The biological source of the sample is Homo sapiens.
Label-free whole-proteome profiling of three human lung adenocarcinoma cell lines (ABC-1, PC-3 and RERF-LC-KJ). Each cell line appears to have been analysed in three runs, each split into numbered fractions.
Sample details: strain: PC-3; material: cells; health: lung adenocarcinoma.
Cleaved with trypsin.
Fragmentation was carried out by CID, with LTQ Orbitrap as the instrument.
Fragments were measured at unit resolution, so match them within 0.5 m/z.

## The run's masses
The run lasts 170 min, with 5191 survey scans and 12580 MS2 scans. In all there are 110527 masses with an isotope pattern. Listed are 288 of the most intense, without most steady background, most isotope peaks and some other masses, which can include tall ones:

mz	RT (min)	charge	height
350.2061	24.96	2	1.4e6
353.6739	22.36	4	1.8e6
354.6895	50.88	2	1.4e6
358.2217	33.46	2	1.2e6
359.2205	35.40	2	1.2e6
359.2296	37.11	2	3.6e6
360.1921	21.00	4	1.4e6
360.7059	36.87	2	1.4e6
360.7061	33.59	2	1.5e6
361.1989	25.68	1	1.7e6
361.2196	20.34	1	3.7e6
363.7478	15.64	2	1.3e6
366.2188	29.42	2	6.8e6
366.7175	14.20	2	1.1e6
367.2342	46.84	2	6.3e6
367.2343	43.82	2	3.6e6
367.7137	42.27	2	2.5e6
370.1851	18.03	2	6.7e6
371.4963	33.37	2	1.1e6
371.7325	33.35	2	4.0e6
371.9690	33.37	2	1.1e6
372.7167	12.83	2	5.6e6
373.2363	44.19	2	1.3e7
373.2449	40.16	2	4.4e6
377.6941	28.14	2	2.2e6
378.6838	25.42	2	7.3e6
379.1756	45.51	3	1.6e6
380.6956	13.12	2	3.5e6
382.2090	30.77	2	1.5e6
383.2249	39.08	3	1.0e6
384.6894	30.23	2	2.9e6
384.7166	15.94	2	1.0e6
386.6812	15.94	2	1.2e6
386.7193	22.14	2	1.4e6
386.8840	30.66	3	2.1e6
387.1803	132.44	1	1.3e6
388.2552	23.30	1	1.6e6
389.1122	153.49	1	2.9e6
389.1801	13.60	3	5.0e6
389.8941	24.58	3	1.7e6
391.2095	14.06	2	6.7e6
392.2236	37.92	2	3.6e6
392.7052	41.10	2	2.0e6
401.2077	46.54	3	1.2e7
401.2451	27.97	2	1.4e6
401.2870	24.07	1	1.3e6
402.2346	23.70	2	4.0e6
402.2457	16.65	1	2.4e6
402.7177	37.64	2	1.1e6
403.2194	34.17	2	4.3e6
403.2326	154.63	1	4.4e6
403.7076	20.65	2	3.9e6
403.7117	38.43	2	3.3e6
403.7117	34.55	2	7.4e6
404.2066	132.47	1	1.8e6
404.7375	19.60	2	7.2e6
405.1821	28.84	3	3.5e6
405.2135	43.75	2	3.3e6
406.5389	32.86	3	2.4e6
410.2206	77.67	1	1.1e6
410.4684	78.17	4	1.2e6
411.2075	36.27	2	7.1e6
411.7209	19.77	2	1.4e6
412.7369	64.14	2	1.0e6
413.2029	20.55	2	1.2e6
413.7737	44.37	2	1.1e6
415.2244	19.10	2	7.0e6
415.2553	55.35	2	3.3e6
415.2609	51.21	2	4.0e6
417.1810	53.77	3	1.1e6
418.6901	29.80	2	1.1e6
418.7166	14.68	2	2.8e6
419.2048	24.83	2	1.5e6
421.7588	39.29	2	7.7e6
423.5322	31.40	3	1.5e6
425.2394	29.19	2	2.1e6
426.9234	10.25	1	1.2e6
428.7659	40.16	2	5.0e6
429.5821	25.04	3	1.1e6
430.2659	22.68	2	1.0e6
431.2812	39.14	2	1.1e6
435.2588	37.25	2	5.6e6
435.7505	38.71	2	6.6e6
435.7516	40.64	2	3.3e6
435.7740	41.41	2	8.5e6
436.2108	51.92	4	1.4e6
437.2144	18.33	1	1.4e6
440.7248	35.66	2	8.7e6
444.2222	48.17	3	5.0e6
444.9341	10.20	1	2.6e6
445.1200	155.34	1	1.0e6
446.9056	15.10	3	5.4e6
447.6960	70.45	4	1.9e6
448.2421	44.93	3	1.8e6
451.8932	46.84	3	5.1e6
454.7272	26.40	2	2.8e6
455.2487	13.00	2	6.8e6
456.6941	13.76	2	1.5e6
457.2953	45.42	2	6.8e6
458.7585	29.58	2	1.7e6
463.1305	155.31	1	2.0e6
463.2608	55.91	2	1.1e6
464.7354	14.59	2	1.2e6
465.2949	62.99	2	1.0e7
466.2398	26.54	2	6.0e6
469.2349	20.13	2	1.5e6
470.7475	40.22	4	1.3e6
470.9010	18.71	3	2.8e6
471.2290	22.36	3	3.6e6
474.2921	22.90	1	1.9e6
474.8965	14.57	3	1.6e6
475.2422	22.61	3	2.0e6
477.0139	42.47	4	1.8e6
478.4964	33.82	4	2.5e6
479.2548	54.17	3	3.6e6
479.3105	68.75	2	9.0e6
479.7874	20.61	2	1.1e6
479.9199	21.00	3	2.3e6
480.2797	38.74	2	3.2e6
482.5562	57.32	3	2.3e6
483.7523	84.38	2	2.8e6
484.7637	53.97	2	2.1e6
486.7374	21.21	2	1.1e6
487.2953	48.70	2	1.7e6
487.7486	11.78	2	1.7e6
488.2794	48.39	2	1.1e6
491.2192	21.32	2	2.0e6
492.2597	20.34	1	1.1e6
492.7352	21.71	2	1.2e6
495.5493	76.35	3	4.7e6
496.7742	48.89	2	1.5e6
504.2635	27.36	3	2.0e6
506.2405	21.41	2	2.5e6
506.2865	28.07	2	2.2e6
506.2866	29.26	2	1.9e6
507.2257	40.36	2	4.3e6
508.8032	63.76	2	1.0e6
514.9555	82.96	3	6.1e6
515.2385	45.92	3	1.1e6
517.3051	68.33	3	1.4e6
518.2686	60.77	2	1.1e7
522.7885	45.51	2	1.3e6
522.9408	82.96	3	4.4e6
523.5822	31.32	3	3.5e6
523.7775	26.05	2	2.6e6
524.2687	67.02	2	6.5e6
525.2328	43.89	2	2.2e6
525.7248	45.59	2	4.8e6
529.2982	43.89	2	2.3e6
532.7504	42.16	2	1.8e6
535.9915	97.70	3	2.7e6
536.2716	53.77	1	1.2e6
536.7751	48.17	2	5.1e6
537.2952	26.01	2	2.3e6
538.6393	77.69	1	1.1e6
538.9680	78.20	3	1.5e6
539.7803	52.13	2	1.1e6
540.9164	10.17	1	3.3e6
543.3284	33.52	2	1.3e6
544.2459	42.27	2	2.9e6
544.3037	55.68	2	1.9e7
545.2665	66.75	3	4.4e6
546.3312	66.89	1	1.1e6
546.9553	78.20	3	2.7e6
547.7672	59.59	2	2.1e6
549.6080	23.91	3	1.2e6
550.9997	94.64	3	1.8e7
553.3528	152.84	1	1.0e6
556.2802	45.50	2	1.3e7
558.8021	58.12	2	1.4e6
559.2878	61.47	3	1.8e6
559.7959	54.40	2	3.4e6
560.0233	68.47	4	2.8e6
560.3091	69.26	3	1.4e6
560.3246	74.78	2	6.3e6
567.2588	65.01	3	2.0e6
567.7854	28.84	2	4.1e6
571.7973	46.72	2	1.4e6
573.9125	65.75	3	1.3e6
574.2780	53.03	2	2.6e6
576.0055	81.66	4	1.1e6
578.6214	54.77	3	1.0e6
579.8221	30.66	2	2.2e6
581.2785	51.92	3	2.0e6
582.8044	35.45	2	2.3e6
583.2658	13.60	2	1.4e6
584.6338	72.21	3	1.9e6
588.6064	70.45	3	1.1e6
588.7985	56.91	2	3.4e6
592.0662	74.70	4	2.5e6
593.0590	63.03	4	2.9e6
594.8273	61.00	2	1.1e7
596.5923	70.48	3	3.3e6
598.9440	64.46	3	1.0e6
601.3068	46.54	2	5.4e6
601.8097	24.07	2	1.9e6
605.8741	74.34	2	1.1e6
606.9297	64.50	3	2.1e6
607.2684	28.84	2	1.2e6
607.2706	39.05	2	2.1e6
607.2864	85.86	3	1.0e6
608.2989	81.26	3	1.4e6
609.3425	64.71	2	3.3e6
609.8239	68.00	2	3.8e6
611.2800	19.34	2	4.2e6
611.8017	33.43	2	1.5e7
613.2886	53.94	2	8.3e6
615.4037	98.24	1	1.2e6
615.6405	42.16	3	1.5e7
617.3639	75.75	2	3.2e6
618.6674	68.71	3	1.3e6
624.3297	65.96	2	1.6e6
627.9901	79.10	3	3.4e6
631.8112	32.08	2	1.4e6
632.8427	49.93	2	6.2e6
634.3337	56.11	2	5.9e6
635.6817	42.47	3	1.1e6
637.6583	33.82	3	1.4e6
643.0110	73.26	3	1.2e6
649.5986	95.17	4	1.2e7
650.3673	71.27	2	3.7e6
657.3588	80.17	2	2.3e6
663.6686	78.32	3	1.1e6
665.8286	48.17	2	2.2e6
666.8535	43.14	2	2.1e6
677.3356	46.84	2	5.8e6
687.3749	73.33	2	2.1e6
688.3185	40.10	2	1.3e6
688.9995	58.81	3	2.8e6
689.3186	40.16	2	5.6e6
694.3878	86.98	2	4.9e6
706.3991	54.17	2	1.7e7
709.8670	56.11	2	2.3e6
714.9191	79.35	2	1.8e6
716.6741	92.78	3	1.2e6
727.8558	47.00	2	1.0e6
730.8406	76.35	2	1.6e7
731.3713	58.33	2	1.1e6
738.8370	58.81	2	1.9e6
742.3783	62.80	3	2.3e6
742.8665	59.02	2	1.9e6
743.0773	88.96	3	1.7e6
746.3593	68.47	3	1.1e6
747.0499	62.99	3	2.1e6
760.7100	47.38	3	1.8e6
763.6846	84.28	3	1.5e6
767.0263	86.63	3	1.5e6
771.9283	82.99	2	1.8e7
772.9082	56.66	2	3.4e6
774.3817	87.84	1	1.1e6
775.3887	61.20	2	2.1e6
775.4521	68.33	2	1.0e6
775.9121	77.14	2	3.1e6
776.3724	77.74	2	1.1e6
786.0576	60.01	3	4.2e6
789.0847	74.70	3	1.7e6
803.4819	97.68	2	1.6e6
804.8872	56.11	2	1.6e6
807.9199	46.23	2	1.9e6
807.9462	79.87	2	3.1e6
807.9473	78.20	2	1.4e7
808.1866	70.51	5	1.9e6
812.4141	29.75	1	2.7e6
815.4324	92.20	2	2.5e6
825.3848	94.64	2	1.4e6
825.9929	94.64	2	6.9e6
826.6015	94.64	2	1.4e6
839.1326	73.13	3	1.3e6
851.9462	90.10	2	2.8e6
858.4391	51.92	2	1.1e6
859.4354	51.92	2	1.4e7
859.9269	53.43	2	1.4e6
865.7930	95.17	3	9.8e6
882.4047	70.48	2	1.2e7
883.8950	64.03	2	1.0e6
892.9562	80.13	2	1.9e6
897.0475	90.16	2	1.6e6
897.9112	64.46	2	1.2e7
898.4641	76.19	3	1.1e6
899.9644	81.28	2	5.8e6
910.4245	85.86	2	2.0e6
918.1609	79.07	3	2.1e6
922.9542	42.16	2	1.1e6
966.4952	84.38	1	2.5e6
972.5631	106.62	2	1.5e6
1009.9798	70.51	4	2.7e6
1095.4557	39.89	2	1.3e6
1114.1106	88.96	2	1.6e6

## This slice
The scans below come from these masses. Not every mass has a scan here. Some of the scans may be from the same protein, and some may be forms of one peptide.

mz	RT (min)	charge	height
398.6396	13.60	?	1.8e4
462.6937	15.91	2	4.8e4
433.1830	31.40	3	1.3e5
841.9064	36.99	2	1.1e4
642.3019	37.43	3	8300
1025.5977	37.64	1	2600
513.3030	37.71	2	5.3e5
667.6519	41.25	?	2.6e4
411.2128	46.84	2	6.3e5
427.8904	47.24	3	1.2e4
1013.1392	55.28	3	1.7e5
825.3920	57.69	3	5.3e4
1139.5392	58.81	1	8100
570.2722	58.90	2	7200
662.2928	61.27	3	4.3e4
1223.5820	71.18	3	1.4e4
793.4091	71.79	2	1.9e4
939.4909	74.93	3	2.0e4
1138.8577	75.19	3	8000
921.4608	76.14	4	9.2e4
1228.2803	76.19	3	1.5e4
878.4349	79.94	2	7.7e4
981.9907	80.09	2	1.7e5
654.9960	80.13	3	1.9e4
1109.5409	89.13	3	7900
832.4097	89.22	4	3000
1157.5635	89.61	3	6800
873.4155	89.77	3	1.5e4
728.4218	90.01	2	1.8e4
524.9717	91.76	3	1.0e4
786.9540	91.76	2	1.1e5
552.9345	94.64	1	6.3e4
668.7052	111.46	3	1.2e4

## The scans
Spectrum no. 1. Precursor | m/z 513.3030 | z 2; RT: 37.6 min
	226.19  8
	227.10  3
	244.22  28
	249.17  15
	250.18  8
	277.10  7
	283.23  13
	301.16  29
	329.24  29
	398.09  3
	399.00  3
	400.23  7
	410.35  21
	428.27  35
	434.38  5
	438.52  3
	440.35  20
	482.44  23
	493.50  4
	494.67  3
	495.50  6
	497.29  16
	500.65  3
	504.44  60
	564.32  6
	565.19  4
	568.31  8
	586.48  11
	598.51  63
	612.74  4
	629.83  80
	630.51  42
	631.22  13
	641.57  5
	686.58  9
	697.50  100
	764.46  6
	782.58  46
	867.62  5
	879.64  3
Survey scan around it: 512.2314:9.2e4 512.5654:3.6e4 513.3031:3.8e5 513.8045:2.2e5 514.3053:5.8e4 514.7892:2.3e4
Labelled peaks: 244.22 y2, 440.35 y4, 598.51 y6, 697.50 y7, 867.62 y9, 434.38 y9²⁺, 329.24 b4, 428.27 b5, 586.48 b7, 782.58 b9, 879.64 b10, 226.19 y2-H2O, 410.35 b5-H2O, 497.29 b6-H2O, 568.31 b7-H2O, 764.46 b9-H2O, 301.16 a4, 400.23 a5, 504.44 prec-H2O²⁺
Plausible peptides:
1. GTGIVSAPVPK (prob. 99%)

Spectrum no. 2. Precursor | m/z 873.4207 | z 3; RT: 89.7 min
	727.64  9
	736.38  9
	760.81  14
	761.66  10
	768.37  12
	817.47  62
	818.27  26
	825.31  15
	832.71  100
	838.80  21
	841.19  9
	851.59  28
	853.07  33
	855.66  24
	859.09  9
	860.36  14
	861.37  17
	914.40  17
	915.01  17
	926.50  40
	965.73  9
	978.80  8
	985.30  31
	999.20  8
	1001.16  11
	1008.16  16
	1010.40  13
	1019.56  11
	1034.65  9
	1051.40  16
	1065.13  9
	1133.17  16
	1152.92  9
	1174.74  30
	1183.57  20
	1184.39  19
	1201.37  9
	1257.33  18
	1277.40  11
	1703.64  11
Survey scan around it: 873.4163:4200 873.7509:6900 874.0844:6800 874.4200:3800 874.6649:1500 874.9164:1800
Labelled peaks: 914.40 y7, 985.30 y8, 768.37 b7, 760.81 b14²⁺, 817.47 b15²⁺, 853.07 b16²⁺, 926.50 b17²⁺, 1008.16 b18²⁺, 1051.40 b19²⁺, 1133.17 b20²⁺, 1183.57 b21²⁺, 1257.33 b22²⁺, 999.20 b18-H2O²⁺, 1174.74 b21-H2O²⁺
Plausible peptides:
1. HIGHLLPMDYSANAIAFYSYTFS (prob. 99%)

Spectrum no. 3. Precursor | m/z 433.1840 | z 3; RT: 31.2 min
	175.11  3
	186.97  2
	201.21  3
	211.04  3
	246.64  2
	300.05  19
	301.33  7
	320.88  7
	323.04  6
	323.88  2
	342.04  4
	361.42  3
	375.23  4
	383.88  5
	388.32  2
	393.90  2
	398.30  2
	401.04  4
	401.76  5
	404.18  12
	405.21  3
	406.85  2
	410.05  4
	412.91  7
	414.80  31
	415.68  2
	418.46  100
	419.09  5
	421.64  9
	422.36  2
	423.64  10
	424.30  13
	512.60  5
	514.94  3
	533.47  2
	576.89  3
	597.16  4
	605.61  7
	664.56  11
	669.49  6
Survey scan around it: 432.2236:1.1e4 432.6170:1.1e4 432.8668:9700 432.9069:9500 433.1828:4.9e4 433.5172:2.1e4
Labelled peaks: 412.91 y7²⁺, 404.18 y7-NH3²⁺ or y7-H2O²⁺
Plausible peptides:
1. C[+71.0371]GGAGGGYAPSC[+71.0371]R (prob. 75%)

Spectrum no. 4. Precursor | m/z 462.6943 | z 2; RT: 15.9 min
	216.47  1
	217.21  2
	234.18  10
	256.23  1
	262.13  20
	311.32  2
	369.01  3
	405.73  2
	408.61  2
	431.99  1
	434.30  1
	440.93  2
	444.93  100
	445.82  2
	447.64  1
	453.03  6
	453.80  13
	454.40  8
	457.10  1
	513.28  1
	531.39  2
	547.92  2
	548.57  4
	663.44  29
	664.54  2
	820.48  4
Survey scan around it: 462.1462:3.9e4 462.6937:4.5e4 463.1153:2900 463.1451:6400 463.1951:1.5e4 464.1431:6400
Labelled peaks: 234.18 a2, 262.13 b2 or y2, 663.44 y6 or b6, 453.80 prec-H2O²⁺
Plausible peptides:
1. NFDNGDSR (prob. 99%)

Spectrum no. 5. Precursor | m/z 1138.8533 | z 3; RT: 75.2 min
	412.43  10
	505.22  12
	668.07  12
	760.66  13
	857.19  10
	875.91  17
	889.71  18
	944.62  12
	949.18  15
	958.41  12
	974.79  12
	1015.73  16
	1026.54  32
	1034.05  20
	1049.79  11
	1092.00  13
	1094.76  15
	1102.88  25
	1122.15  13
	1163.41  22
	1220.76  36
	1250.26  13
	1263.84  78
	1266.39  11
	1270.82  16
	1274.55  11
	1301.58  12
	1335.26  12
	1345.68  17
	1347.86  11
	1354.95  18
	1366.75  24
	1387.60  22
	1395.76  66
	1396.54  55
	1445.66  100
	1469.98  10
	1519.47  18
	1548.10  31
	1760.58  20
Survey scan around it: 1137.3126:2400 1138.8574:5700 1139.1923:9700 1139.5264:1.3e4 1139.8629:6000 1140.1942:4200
Labelled peaks: 760.66 y7, 875.91 y8, 974.79 y9, 1366.75 y13, 949.18 y19²⁺, 1163.41 y23²⁺, 1263.84 y25²⁺, 1395.76 y27²⁺, 1445.66 y28²⁺, 889.71 b7, 1270.82 b24²⁺, 1347.86 b26-H2O²⁺
Plausible peptides:
1. C[+71.0371]FGFVTYSNVEEADAAMAASPHAVDGNTVELK (prob. 90%)

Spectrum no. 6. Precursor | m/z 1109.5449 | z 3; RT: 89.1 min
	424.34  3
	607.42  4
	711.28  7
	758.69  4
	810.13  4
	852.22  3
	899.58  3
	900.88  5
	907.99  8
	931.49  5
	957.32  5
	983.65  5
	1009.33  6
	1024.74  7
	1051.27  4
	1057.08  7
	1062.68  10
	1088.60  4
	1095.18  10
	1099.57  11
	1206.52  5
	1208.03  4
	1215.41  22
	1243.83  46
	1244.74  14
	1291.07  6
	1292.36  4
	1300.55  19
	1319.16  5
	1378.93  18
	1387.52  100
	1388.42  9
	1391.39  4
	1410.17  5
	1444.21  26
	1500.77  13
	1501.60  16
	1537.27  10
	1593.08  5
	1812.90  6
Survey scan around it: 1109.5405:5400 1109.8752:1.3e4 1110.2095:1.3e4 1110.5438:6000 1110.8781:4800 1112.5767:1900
Labelled peaks: 1099.57 y9, 607.42 y10²⁺, 1300.55 y11, 758.69 y13²⁺, 1215.41 y22²⁺, 1243.83 y23²⁺, 1387.52 y25²⁺, 1500.77 y27²⁺, 1024.74 y28³⁺, 1593.08 y29²⁺, 1062.68 y29³⁺, 424.34 b5-NH3, 711.28 b7-NH3
Plausible peptides:
1. AALANLC[+71.0371]IGDVITAIDGENTSNMTHLEAQNR (prob. 90%)

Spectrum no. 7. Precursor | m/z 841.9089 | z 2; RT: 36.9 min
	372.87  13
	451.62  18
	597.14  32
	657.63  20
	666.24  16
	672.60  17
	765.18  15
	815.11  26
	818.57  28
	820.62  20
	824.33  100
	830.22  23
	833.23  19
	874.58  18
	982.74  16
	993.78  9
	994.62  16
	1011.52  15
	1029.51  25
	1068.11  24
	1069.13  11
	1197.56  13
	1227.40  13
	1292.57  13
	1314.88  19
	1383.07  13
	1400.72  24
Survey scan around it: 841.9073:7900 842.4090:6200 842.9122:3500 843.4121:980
Labelled peaks: 672.60 y6, 657.63 y13²⁺, 1400.72 y14, 765.18 y16²⁺, 874.58 b11, 1011.52 b12, 1197.56 b14, 597.14 b8-H2O, 1292.57 b15-H2O, 833.23 prec-H2O²⁺
Plausible peptides:
1. GPGASSGTSGDHGELVVR (prob. 85%)

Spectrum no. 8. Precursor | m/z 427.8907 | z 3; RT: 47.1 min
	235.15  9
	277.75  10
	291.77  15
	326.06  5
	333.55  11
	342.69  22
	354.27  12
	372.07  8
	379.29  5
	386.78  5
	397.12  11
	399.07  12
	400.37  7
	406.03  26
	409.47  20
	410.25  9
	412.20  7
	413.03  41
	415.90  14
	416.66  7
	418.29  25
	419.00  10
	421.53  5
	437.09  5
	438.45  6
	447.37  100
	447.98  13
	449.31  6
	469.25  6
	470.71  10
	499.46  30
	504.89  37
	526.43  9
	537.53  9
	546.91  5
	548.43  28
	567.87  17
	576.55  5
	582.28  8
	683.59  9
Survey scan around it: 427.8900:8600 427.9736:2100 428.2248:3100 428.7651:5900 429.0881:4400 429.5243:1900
Labelled peaks: 469.25 y4, 582.28 y5, 291.77 y5²⁺, 399.07 y7²⁺, 447.37 y8²⁺, 504.89 y9²⁺, 548.43 y10²⁺
Plausible peptides:
1. WSDPITLHQGK (prob. 99%)

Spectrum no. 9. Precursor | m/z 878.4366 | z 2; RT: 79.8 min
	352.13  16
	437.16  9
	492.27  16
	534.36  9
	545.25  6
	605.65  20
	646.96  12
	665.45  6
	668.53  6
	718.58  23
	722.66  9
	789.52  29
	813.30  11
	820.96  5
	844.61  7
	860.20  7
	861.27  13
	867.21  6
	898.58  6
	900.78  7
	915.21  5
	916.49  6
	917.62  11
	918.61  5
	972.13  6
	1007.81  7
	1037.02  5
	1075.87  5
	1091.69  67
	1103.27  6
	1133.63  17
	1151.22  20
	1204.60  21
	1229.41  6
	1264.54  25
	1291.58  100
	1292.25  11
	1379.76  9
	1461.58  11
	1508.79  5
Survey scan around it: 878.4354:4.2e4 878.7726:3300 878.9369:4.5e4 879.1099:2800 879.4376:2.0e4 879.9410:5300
Labelled peaks: 492.27 y4, 605.65 y5, 718.58 y6, 789.52 y7, 917.62 y8, 1091.69 y9, 1204.60 y10, 1291.58 y11, 1461.58 y13, 813.30 y14²⁺, 352.13 b3, 665.45 b6, 1264.54 b11, 1379.76 b12, 1508.79 b13, 722.66 y13-H2O²⁺, 534.36 b5-H2O, 1133.63 b10-H2O, 437.16 a4, 918.61 y8 13C
Plausible peptides:
1. MYGISLC[+71.0371]QAILDETK (prob. 90%)

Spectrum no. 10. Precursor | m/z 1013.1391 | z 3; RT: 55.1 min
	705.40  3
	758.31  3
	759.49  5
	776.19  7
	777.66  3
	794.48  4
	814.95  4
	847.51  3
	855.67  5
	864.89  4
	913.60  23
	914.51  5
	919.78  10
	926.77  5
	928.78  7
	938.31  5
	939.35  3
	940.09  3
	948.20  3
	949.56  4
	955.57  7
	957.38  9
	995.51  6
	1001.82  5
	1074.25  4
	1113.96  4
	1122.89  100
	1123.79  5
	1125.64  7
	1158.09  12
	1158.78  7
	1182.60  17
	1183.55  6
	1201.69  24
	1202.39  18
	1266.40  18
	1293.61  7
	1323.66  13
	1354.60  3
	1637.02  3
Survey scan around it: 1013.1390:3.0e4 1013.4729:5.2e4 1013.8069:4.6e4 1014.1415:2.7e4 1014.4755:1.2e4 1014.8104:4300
Labelled peaks: none
Plausible peptides: no peptide assigned

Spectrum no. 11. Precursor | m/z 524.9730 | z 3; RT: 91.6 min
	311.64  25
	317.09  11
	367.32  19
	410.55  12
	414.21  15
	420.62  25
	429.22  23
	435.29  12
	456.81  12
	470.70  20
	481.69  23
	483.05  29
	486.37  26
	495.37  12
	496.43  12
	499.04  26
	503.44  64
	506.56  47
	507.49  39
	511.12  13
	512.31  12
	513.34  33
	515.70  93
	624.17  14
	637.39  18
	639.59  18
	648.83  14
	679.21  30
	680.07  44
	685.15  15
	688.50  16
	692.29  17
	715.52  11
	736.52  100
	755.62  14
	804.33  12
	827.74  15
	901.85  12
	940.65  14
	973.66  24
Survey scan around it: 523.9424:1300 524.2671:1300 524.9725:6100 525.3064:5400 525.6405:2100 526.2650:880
Labelled peaks: 624.17 y11²⁺, 680.07 y12²⁺, 414.21 b8²⁺, 940.65 b9, 470.70 b9²⁺, 648.83 b12²⁺, 639.59 b12-H2O²⁺
Plausible peptides:
1. VNLTGTIQLLEIMK (prob. 90%)

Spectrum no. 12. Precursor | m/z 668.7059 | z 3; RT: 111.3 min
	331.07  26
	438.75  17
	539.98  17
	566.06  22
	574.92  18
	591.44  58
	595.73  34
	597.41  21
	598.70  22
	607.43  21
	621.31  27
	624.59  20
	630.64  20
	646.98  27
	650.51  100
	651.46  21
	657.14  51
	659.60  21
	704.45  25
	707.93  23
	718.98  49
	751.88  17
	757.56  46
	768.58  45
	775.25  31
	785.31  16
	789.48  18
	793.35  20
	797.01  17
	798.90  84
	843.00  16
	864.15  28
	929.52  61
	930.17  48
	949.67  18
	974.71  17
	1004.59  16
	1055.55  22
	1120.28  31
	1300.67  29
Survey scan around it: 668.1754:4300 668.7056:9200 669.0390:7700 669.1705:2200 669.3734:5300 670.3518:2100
Labelled peaks: 591.44 y5, 704.45 y6, 949.67 y8, 1055.55 b12, 1300.67 b14, 864.15 b18²⁺, 929.52 b19²⁺
Plausible peptides:
1. ITVVGVGAVGMAC[+71.0371]AISILMK (prob. 60%)

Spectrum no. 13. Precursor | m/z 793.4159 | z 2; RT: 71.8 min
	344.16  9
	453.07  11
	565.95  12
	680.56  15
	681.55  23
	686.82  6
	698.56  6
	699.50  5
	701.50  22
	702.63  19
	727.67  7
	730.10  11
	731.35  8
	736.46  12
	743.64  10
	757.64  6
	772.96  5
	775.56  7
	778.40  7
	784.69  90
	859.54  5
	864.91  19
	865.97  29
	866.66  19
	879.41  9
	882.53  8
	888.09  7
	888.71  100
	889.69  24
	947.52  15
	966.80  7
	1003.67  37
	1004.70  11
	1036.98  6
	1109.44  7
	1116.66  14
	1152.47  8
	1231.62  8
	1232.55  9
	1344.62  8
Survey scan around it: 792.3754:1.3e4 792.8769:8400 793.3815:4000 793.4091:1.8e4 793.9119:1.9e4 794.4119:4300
Labelled peaks: 888.71 y7, 1003.67 y8, 1116.66 y9, 1231.62 y10, 1344.62 y11, 698.56 b6, 1152.47 b10, 680.56 b6-H2O, 681.55 b6-NH3, 778.40 b7-NH3, 784.69 prec-H2O²⁺, 889.69 y7 13C, 1004.70 y8 13C
Plausible peptides:
1. QLLDLDPEVEC[+71.0371]LK (prob. 90%)

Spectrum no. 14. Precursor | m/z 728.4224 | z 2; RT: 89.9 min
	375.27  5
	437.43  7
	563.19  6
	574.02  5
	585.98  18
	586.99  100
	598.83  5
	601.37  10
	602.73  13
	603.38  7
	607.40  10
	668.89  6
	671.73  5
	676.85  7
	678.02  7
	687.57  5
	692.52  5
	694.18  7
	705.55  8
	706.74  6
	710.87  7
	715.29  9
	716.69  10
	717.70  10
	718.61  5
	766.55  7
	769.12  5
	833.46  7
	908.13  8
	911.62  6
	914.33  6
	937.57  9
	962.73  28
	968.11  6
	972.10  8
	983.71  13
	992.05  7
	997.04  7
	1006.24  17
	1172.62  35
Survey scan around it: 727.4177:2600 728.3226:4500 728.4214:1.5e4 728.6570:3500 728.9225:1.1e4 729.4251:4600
Labelled peaks: 962.73 y8, 1172.62 y10, 586.99 y10²⁺, 607.40 b6, 937.57 b9
Plausible peptides:
1. IGLPILC[+71.0371]VGSVWK (prob. 90%)

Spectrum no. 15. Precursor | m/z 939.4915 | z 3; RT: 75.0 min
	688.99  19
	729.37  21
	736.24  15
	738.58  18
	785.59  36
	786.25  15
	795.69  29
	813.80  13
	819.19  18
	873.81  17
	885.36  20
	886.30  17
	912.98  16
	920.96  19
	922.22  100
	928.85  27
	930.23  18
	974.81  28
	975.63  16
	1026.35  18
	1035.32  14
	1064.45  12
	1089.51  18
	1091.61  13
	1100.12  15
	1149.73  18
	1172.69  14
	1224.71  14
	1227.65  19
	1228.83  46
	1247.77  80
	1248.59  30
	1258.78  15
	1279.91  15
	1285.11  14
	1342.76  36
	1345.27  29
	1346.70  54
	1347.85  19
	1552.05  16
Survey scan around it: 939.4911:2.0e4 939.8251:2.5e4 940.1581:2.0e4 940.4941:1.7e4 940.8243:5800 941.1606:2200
Labelled peaks: 974.81 y8, 1089.51 y9, 1247.77 y11, 1346.70 y12, 795.69 y14²⁺, 1227.65 b10, 1342.76 b11, 922.22 b16²⁺, 1035.32 b18²⁺, 1228.83 b21²⁺, 1285.11 b22²⁺, 1172.69 y10-H2O, 1026.35 b18-H2O²⁺, 736.24 b12²⁺ or y19³⁺, 785.59 b6 or b13²⁺, 975.63 y8 13C, 1248.59 y11 13C, 1347.85 y12 13C
Plausible peptides:
1. KLQIQC[+71.0371]VVEDDKVGTDLLEEEITK (prob. 90%)

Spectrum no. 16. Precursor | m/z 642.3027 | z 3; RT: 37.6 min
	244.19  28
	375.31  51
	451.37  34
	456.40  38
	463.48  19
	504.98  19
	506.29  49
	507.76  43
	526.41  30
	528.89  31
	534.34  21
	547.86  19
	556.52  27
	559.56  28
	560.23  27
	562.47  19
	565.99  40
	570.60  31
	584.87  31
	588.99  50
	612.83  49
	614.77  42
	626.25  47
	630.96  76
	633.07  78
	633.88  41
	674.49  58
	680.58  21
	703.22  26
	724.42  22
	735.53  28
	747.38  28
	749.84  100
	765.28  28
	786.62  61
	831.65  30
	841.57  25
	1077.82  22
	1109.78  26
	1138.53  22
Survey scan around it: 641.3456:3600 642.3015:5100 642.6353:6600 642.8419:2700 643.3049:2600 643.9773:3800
Labelled peaks: 244.19 y2, 456.40 y4, 749.84 y7, 375.31 y7²⁺, 526.41 y10²⁺, 626.25 y12²⁺, 674.49 b6, 560.23 b10²⁺, 588.99 b11²⁺, 735.53 b14²⁺, 841.57 b16²⁺
Plausible peptides:
1. VTDTQEAEC[+71.0371]AGPPVPDPK (prob. 90%)

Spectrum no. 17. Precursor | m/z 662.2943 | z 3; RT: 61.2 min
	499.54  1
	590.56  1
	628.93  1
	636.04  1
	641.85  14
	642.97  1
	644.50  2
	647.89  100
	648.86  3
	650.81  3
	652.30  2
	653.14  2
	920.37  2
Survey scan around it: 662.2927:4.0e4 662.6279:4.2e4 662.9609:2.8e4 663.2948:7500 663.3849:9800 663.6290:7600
Labelled peaks: 647.89 y13²⁺
Plausible peptides:
1. LGGGMGSMNSVTGGMGMGLDR (prob. 60%)

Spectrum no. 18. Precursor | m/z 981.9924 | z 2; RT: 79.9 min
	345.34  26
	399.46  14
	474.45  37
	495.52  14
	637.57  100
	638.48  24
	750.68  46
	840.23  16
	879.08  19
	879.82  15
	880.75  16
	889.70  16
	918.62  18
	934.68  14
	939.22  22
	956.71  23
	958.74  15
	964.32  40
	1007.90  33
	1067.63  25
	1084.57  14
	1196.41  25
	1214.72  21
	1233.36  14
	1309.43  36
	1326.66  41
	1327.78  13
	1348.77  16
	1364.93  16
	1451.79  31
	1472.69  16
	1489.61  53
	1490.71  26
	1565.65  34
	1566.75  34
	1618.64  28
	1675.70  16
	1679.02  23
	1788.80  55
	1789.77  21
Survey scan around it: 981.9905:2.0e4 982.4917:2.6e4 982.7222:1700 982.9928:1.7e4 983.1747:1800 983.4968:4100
Labelled peaks: 345.34 y3, 474.45 y4, 637.57 y5, 750.68 y6, 879.82 y7, 1007.90 y8, 1364.93 y11, 1451.79 y12, 1565.65 y13, 1679.02 y14, 840.23 y14²⁺, 889.70 y15²⁺, 956.71 b9, 1084.57 b10, 1326.66 b12, 1489.61 b13, 1618.64 b14, 1675.70 b15, 1788.80 b16, 880.75 y15-H2O²⁺, 1067.63 b10-NH3, 1472.69 b13-NH3, 495.52 b5-NH3 or y8-H2O²⁺, 638.48 y5 13C, 1327.78 b12 13C, 1490.71 b13 13C, 1566.75 y13 13C, 1789.77 b16 13C
Plausible peptides:
1. GQVLNSDELQELYEGLR (prob. 99%)

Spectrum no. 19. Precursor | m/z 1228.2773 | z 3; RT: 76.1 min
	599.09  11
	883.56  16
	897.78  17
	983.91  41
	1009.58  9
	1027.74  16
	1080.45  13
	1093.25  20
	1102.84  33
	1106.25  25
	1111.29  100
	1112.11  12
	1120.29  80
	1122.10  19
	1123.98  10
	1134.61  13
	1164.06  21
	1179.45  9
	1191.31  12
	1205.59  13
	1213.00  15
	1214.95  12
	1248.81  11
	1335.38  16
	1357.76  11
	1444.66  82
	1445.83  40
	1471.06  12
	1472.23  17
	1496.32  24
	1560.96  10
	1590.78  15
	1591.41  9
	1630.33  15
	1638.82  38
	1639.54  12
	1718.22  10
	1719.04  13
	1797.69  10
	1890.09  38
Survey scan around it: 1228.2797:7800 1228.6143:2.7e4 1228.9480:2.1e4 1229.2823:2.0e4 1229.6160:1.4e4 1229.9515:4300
Labelled peaks: 1248.81 y12, 1444.66 y14, 1890.09 y19, 1164.06 y23²⁺, 1213.00 y24²⁺, 1638.82 y31²⁺, 1093.25 y31³⁺, 1357.76 b12, 983.91 b18²⁺, 1120.29 b21²⁺, 1111.29 b21-H2O²⁺, 897.78 b16²⁺ or b25-H2O³⁺, 1445.83 y14 13C
Plausible peptides:
1. LGVHPLSC[+71.0371]HGWVLGEHGDSSVPVWSGMNVAGVSLK (prob. 90%)

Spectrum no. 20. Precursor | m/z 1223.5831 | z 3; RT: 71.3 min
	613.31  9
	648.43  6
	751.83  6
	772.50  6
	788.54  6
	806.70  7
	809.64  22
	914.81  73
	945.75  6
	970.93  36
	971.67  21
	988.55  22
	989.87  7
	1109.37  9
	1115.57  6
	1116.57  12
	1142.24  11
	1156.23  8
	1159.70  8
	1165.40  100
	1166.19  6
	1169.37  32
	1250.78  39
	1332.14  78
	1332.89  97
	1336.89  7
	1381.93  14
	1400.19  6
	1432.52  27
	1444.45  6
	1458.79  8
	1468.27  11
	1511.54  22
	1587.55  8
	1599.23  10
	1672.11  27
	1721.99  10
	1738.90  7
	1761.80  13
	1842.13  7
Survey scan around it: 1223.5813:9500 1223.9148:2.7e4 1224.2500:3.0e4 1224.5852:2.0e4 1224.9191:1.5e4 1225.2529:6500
Labelled peaks: 751.83 y14²⁺, 914.81 y17²⁺, 970.93 y18²⁺, 1116.57 y20²⁺, 1250.78 y23²⁺, 1332.14 y24²⁺, 1381.93 y25²⁺, 1432.52 y26²⁺, 1511.54 y28²⁺, 1672.11 y31²⁺, 648.43 b6, 1169.37 b11, 1842.13 b17, 1761.80 b33²⁺, 1156.23 y21-H2O²⁺, 1458.79 y27-H2O²⁺, 788.54 b8-H2O, 988.55 b10-H2O, 809.64 y15²⁺ or y22-NH3³⁺, 1142.24 y32-H2O³⁺ or y32-NH3³⁺, 1165.40 y11 or y21²⁺
Plausible peptides:
1. NLVFSSSATVYGNPQYLPLDEAHPTGGC[+71.0371]TNPYGK (prob. 90%)

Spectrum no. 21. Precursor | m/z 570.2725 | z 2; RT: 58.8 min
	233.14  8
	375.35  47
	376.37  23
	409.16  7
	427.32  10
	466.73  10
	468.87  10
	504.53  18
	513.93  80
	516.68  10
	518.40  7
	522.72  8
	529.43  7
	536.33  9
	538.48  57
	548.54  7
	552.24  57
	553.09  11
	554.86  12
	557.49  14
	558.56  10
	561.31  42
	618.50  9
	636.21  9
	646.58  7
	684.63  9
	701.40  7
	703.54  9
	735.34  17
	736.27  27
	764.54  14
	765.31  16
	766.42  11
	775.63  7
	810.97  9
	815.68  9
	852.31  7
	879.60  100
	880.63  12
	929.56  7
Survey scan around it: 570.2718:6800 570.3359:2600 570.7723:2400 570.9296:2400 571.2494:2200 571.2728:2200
Labelled peaks: 375.35 y3, 879.60 y8, 646.58 b6-H2O, 233.14 a2, 765.31 b7 or y7, 561.31 prec-H2O²⁺, 880.63 y8 13C
Plausible peptides:
1. MENSTTTISR (prob. 90%)

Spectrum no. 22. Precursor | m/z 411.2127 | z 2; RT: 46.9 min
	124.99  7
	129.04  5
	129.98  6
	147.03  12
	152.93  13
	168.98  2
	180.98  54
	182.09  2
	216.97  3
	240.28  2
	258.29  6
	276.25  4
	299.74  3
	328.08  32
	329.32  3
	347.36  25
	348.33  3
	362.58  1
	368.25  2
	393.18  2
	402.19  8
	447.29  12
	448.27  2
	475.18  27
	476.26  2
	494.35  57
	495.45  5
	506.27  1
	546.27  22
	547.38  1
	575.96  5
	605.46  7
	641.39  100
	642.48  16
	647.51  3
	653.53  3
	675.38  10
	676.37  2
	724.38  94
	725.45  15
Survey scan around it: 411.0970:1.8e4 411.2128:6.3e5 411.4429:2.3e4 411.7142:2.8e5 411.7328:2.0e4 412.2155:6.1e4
Labelled peaks: 147.03 y1, 276.25 y2, 347.36 y3, 494.35 y4, 328.08 b3, 475.18 b4, 546.27 b5, 675.38 b6, 129.04 y1-H2O, 129.98 y1-NH3, 258.29 y2-H2O, 447.29 a4, 402.19 prec-H2O²⁺, 495.45 y4 13C, 547.38 b5 13C, 676.37 b6 13C
Plausible peptides:
1. AKQM[Oxidation]AEK (prob. 75%)

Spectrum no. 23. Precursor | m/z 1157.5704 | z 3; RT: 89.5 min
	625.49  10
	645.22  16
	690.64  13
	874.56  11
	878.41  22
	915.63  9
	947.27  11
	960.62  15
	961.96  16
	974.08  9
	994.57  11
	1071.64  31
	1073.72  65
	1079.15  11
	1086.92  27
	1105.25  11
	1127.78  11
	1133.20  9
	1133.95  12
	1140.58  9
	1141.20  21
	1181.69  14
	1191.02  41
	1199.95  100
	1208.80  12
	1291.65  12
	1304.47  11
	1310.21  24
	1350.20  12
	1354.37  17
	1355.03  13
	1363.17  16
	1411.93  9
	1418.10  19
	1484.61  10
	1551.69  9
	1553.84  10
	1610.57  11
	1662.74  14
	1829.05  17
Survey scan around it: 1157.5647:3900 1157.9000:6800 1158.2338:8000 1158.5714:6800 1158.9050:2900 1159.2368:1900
Labelled peaks: 1073.72 y9, 1553.84 y13, 1354.37 y24²⁺, 1411.93 y25²⁺, 960.62 b8, 1662.74 b29²⁺, 1141.20 b20-H2O²⁺, 1199.95 y21²⁺ or b21²⁺
Plausible peptides:
1. LVYVC[+71.0371]DPVLGDKWDGEGSMYVPEDLLPVYK (prob. 90%)

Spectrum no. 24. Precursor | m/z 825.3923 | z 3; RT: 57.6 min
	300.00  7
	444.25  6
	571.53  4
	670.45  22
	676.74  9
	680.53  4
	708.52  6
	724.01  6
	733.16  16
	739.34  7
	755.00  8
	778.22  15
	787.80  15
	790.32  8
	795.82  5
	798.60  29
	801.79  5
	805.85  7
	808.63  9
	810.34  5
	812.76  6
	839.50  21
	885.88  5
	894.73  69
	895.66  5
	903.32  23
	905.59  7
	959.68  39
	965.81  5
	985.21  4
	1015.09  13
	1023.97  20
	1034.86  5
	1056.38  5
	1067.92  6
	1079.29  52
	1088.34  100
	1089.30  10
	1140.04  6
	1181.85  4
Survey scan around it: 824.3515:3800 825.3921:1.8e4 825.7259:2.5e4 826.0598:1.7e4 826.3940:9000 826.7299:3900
Labelled peaks: 733.16 y12²⁺, 790.32 y13²⁺, 903.32 y15²⁺, 959.68 y16²⁺, 1088.34 y18²⁺, 300.00 b2, 670.45 b5, 798.60 b6, 795.82 b13²⁺, 676.74 y11²⁺ or y17-H2O³⁺
Plausible peptides:
1. IWEQIQPDLHTNDEC[+71.0371]VATYK (prob. 90%)

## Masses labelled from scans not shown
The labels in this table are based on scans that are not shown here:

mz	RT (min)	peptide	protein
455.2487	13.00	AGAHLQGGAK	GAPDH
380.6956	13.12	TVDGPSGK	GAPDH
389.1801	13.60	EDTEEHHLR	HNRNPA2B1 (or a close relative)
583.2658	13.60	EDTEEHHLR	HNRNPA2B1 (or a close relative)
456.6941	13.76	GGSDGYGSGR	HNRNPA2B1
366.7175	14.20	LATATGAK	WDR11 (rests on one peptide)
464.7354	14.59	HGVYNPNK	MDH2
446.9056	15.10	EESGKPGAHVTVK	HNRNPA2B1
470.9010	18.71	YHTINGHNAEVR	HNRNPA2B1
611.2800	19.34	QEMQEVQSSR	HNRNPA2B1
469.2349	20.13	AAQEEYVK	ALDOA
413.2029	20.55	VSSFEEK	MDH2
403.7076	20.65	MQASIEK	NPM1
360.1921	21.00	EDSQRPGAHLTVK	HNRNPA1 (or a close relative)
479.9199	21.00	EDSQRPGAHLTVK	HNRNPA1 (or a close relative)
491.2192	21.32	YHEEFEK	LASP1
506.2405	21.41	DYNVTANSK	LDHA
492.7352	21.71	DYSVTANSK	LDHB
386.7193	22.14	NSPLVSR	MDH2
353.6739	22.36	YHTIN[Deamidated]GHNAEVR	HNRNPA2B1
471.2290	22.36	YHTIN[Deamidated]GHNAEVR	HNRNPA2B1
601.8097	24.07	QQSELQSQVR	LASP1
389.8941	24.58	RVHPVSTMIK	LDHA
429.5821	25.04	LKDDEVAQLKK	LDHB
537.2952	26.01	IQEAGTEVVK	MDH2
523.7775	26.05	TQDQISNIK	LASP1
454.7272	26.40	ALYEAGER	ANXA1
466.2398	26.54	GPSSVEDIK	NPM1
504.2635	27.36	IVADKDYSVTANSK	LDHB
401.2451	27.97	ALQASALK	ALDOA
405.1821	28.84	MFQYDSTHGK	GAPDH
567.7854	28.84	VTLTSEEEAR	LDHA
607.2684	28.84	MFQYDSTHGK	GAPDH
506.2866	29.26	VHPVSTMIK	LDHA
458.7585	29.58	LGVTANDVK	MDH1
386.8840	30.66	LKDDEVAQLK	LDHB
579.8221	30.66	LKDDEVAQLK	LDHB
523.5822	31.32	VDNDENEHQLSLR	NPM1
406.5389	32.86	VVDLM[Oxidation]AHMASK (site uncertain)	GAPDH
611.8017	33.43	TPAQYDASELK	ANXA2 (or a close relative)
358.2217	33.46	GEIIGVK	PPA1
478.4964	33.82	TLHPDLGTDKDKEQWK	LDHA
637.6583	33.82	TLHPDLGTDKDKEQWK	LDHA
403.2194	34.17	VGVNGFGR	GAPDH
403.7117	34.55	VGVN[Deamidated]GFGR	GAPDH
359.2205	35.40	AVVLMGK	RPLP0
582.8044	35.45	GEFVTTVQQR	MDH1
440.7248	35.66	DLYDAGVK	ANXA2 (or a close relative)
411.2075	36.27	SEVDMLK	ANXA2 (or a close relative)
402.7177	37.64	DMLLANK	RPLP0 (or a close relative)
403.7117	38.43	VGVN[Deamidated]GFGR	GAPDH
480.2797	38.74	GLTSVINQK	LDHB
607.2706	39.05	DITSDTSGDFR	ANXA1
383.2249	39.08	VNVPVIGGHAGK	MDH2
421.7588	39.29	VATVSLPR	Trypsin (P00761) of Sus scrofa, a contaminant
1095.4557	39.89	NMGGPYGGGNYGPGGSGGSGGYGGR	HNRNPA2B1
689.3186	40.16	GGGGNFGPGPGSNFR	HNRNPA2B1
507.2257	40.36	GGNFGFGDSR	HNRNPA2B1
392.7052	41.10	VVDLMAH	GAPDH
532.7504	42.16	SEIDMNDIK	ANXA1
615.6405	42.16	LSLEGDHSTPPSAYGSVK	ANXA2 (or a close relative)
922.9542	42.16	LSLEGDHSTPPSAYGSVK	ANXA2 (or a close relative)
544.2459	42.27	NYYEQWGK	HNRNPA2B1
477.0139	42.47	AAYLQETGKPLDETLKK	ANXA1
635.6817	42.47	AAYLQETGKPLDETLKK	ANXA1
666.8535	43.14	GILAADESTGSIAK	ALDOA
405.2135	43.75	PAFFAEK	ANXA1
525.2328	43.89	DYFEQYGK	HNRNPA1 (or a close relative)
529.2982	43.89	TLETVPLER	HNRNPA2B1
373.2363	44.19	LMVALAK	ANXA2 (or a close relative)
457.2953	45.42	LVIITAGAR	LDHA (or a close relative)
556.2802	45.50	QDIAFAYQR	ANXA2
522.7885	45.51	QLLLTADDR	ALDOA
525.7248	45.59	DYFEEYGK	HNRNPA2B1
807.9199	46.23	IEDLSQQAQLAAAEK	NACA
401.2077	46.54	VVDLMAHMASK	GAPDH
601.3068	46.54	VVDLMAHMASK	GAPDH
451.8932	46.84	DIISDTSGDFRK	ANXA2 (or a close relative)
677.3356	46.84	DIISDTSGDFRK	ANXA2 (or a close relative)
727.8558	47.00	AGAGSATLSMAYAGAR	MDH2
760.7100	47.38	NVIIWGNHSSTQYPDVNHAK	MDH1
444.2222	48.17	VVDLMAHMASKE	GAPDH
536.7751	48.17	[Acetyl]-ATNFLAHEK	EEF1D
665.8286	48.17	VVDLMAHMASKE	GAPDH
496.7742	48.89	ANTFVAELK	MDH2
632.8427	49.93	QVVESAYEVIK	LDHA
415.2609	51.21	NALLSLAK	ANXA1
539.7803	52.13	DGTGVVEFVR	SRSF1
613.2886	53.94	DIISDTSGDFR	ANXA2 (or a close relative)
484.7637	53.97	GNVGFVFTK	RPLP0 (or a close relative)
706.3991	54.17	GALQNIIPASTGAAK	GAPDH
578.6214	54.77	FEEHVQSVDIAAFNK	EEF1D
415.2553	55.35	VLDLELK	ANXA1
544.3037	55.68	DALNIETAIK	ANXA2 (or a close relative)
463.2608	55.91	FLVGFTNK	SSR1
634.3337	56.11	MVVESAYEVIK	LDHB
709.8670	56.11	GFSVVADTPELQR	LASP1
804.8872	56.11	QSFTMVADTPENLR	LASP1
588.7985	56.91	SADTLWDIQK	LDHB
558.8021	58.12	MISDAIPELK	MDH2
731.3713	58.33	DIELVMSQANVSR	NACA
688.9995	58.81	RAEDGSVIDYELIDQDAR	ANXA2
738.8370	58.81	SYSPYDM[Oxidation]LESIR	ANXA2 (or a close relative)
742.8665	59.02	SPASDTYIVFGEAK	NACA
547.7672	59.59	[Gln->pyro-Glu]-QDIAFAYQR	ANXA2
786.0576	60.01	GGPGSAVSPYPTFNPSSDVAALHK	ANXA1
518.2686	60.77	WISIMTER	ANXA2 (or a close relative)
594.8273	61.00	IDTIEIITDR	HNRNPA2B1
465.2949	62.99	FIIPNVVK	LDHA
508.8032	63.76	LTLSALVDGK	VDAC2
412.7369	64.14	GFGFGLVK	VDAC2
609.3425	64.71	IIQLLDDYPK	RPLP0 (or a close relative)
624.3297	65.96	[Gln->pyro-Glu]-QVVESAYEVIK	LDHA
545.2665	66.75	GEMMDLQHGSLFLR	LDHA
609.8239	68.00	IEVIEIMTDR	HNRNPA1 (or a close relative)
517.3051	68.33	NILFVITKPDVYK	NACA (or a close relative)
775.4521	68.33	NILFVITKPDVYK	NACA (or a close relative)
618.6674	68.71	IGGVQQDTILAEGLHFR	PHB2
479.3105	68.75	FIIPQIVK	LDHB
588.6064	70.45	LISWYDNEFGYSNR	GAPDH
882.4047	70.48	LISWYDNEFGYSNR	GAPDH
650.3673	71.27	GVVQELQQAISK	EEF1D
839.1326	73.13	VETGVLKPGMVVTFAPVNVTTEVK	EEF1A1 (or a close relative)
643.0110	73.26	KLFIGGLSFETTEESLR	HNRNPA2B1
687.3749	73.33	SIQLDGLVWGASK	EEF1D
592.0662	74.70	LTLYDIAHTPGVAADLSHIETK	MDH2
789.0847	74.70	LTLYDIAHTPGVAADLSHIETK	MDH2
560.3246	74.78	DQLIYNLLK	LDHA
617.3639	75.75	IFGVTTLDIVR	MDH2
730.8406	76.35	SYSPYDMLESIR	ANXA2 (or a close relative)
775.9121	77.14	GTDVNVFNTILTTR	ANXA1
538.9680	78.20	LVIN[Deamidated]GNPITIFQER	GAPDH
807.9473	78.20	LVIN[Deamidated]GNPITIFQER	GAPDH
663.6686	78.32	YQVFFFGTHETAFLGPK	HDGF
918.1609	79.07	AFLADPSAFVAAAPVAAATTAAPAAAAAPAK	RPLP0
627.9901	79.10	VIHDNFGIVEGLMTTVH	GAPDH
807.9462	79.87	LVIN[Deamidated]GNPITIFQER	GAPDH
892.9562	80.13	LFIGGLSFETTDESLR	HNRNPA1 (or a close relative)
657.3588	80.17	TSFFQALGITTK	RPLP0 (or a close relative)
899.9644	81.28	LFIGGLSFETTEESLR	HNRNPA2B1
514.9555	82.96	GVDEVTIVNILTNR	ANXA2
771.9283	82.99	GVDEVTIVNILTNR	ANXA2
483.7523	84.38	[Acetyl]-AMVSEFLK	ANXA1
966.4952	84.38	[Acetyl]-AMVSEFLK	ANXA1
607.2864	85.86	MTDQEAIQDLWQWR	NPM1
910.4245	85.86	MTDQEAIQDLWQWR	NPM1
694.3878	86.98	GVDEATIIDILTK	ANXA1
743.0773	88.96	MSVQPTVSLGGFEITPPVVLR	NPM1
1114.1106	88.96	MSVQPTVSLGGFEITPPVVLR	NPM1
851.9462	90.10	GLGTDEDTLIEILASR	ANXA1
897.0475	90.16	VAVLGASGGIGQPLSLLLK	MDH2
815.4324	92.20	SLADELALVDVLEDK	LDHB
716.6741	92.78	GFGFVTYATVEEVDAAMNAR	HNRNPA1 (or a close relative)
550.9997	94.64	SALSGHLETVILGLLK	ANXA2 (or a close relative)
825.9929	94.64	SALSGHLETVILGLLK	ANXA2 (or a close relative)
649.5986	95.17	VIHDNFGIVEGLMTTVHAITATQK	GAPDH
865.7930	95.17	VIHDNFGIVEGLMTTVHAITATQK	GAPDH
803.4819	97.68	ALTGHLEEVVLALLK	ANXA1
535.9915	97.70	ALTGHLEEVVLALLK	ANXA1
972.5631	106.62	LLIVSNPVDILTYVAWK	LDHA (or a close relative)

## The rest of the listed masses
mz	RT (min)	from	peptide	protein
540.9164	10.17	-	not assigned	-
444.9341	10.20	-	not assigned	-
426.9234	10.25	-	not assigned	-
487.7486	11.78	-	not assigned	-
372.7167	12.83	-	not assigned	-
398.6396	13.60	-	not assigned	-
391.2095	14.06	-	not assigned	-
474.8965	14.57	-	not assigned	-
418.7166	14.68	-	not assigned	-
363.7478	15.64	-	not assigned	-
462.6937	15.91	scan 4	NFDNGDSR	FSTL1
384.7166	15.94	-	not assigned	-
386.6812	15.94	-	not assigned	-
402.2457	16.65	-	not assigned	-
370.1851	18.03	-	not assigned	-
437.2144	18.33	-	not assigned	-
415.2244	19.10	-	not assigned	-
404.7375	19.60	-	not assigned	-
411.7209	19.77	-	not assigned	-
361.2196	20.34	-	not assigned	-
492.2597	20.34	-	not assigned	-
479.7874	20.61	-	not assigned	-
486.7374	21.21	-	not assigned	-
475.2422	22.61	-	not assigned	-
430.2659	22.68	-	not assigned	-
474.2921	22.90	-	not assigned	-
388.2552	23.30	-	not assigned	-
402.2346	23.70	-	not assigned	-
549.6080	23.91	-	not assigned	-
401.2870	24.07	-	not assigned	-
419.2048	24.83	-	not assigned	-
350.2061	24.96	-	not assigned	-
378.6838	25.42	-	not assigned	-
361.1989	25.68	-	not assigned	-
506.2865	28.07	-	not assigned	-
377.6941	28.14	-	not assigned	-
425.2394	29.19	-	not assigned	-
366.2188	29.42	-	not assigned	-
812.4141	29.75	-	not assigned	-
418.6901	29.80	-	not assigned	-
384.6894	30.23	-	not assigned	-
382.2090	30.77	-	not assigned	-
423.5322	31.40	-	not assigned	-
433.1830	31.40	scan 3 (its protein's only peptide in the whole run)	C[+71.0371]GGAGGGYAPSC[+71.0371]R (uncertain)	TMEM151B, if the peptide is right (rests on one peptide)
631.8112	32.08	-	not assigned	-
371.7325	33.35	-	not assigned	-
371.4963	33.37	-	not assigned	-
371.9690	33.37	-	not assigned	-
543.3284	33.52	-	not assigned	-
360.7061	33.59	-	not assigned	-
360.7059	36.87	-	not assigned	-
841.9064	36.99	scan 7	GPGASSGTSGDHGELVVR	EEF1D
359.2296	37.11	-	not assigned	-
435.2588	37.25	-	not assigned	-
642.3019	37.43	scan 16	VTDTQEAEC[+71.0371]AGPPVPDPK	TTC1
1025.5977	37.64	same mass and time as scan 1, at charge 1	GTGIVSAPVPK	RPS2
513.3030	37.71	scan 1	GTGIVSAPVPK	RPS2
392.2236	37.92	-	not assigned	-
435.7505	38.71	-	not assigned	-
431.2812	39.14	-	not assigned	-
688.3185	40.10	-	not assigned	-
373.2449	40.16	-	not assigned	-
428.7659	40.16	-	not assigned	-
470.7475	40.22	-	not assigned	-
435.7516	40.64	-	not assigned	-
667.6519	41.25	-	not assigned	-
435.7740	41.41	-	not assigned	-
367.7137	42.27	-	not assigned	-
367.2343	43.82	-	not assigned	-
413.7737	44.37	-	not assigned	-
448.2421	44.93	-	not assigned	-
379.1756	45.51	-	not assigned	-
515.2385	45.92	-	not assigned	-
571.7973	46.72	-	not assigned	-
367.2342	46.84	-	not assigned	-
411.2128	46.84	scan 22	AKQM[Oxidation]AEK (uncertain)	-
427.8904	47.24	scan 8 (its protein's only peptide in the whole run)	WSDPITLHQGK	UPK3B (rests on one peptide)
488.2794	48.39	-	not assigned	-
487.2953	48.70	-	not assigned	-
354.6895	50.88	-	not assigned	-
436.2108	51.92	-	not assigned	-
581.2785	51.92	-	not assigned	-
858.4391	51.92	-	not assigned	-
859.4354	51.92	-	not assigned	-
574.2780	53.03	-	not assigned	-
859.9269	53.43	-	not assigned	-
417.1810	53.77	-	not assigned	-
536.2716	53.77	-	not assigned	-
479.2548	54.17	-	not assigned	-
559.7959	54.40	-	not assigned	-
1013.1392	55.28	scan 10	not assigned	-
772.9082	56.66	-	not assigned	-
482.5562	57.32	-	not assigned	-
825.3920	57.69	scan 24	IWEQIQPDLHTNDEC[+71.0371]VATYK	AIMP1
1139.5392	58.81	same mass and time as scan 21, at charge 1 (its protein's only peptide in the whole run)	MENSTTTISR	PLS1 (rests on one peptide)
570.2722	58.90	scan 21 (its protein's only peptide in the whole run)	MENSTTTISR	PLS1 (rests on one peptide)
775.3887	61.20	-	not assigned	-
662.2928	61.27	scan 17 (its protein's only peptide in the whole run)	LGGGMGSMNSVTGGMGMGLDR (uncertain)	MYEF2 (or a close relative), if the peptide is right (rests on one peptide)
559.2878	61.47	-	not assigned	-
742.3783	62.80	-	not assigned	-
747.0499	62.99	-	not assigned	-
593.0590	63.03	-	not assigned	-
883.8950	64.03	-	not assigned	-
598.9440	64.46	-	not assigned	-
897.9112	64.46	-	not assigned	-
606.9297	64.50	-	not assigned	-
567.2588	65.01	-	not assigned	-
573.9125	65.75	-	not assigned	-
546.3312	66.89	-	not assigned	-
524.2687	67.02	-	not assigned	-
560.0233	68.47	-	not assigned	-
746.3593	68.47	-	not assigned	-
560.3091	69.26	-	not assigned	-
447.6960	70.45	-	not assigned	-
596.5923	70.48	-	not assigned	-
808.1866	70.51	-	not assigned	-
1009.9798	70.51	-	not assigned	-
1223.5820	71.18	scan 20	NLVFSSSATVYGNPQYLPLDEAHPTGGC[+71.0371]TNPYGK	GALE
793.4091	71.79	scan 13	QLLDLDPEVEC[+71.0371]LK	GOLPH3
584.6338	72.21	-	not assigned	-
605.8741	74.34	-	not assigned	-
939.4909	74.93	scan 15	KLQIQC[+71.0371]VVEDDKVGTDLLEEEITK	EEF1D
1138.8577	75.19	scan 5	C[+71.0371]FGFVTYSNVEEADAAMAASPHAVDGNTVELK	HNRNPA0
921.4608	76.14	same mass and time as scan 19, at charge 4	LGVHPLSC[+71.0371]HGWVLGEHGDSSVPVWSGMNVAGVSLK	LDHA
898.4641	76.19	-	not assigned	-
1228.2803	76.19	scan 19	LGVHPLSC[+71.0371]HGWVLGEHGDSSVPVWSGMNVAGVSLK	LDHA
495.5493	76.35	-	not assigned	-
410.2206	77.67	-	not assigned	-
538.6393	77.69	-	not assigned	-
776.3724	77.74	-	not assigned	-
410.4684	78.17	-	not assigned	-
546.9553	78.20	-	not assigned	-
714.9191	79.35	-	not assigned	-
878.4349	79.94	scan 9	MYGISLC[+71.0371]QAILDETK	ANXA1
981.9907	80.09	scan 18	GQVLNSDELQELYEGLR	PDXK
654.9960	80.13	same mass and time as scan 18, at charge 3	GQVLNSDELQELYEGLR	PDXK
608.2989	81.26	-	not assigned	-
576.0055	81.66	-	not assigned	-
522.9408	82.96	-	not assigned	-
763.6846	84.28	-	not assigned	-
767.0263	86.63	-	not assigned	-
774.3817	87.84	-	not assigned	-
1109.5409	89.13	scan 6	AALANLC[+71.0371]IGDVITAIDGENTSNMTHLEAQNR	PDLIM1
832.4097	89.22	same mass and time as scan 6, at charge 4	AALANLC[+71.0371]IGDVITAIDGENTSNMTHLEAQNR	PDLIM1
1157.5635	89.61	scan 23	LVYVC[+71.0371]DPVLGDKWDGEGSMYVPEDLLPVYK	PDXK
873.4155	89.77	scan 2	HIGHLLPMDYSANAIAFYSYTFS	NAGK
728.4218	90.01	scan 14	IGLPILC[+71.0371]VGSVWK	NAGK
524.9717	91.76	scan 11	VNLTGTIQLLEIMK	GALE
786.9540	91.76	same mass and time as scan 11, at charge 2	VNLTGTIQLLEIMK	GALE
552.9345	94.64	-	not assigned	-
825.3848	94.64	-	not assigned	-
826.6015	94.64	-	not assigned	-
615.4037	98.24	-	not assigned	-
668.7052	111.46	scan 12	ITVVGVGAVGMAC[+71.0371]AISILMK (uncertain)	LDHA, if the peptide is right
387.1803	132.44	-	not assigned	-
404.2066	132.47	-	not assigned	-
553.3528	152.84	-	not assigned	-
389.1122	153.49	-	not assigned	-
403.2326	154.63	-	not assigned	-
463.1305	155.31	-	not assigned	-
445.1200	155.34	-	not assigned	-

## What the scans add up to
- Scans 2 and 14: 2 peptides of N-acetyl-D-glucosamine kinase (NAGK, Q9UJ70). These scans cover residues 262-274 and 322-344 of its 344 residues.
- Scans 7 and 15: 2 peptides of Elongation factor 1-delta (EEF1D, P29692). These scans cover residues 66-83 and 242-265 of its 281 residues.
- Scans 11 and 20: 2 peptides of UDP-glucose 4-epimerase (GALE, Q14376). These scans cover residues 107-120 and 126-159 of its 348 residues.
- Scans 18 and 23: 2 peptides of Pyridoxal kinase (PDXK, O00764). These scans cover residues 54-70 and 108-137 of its 312 residues.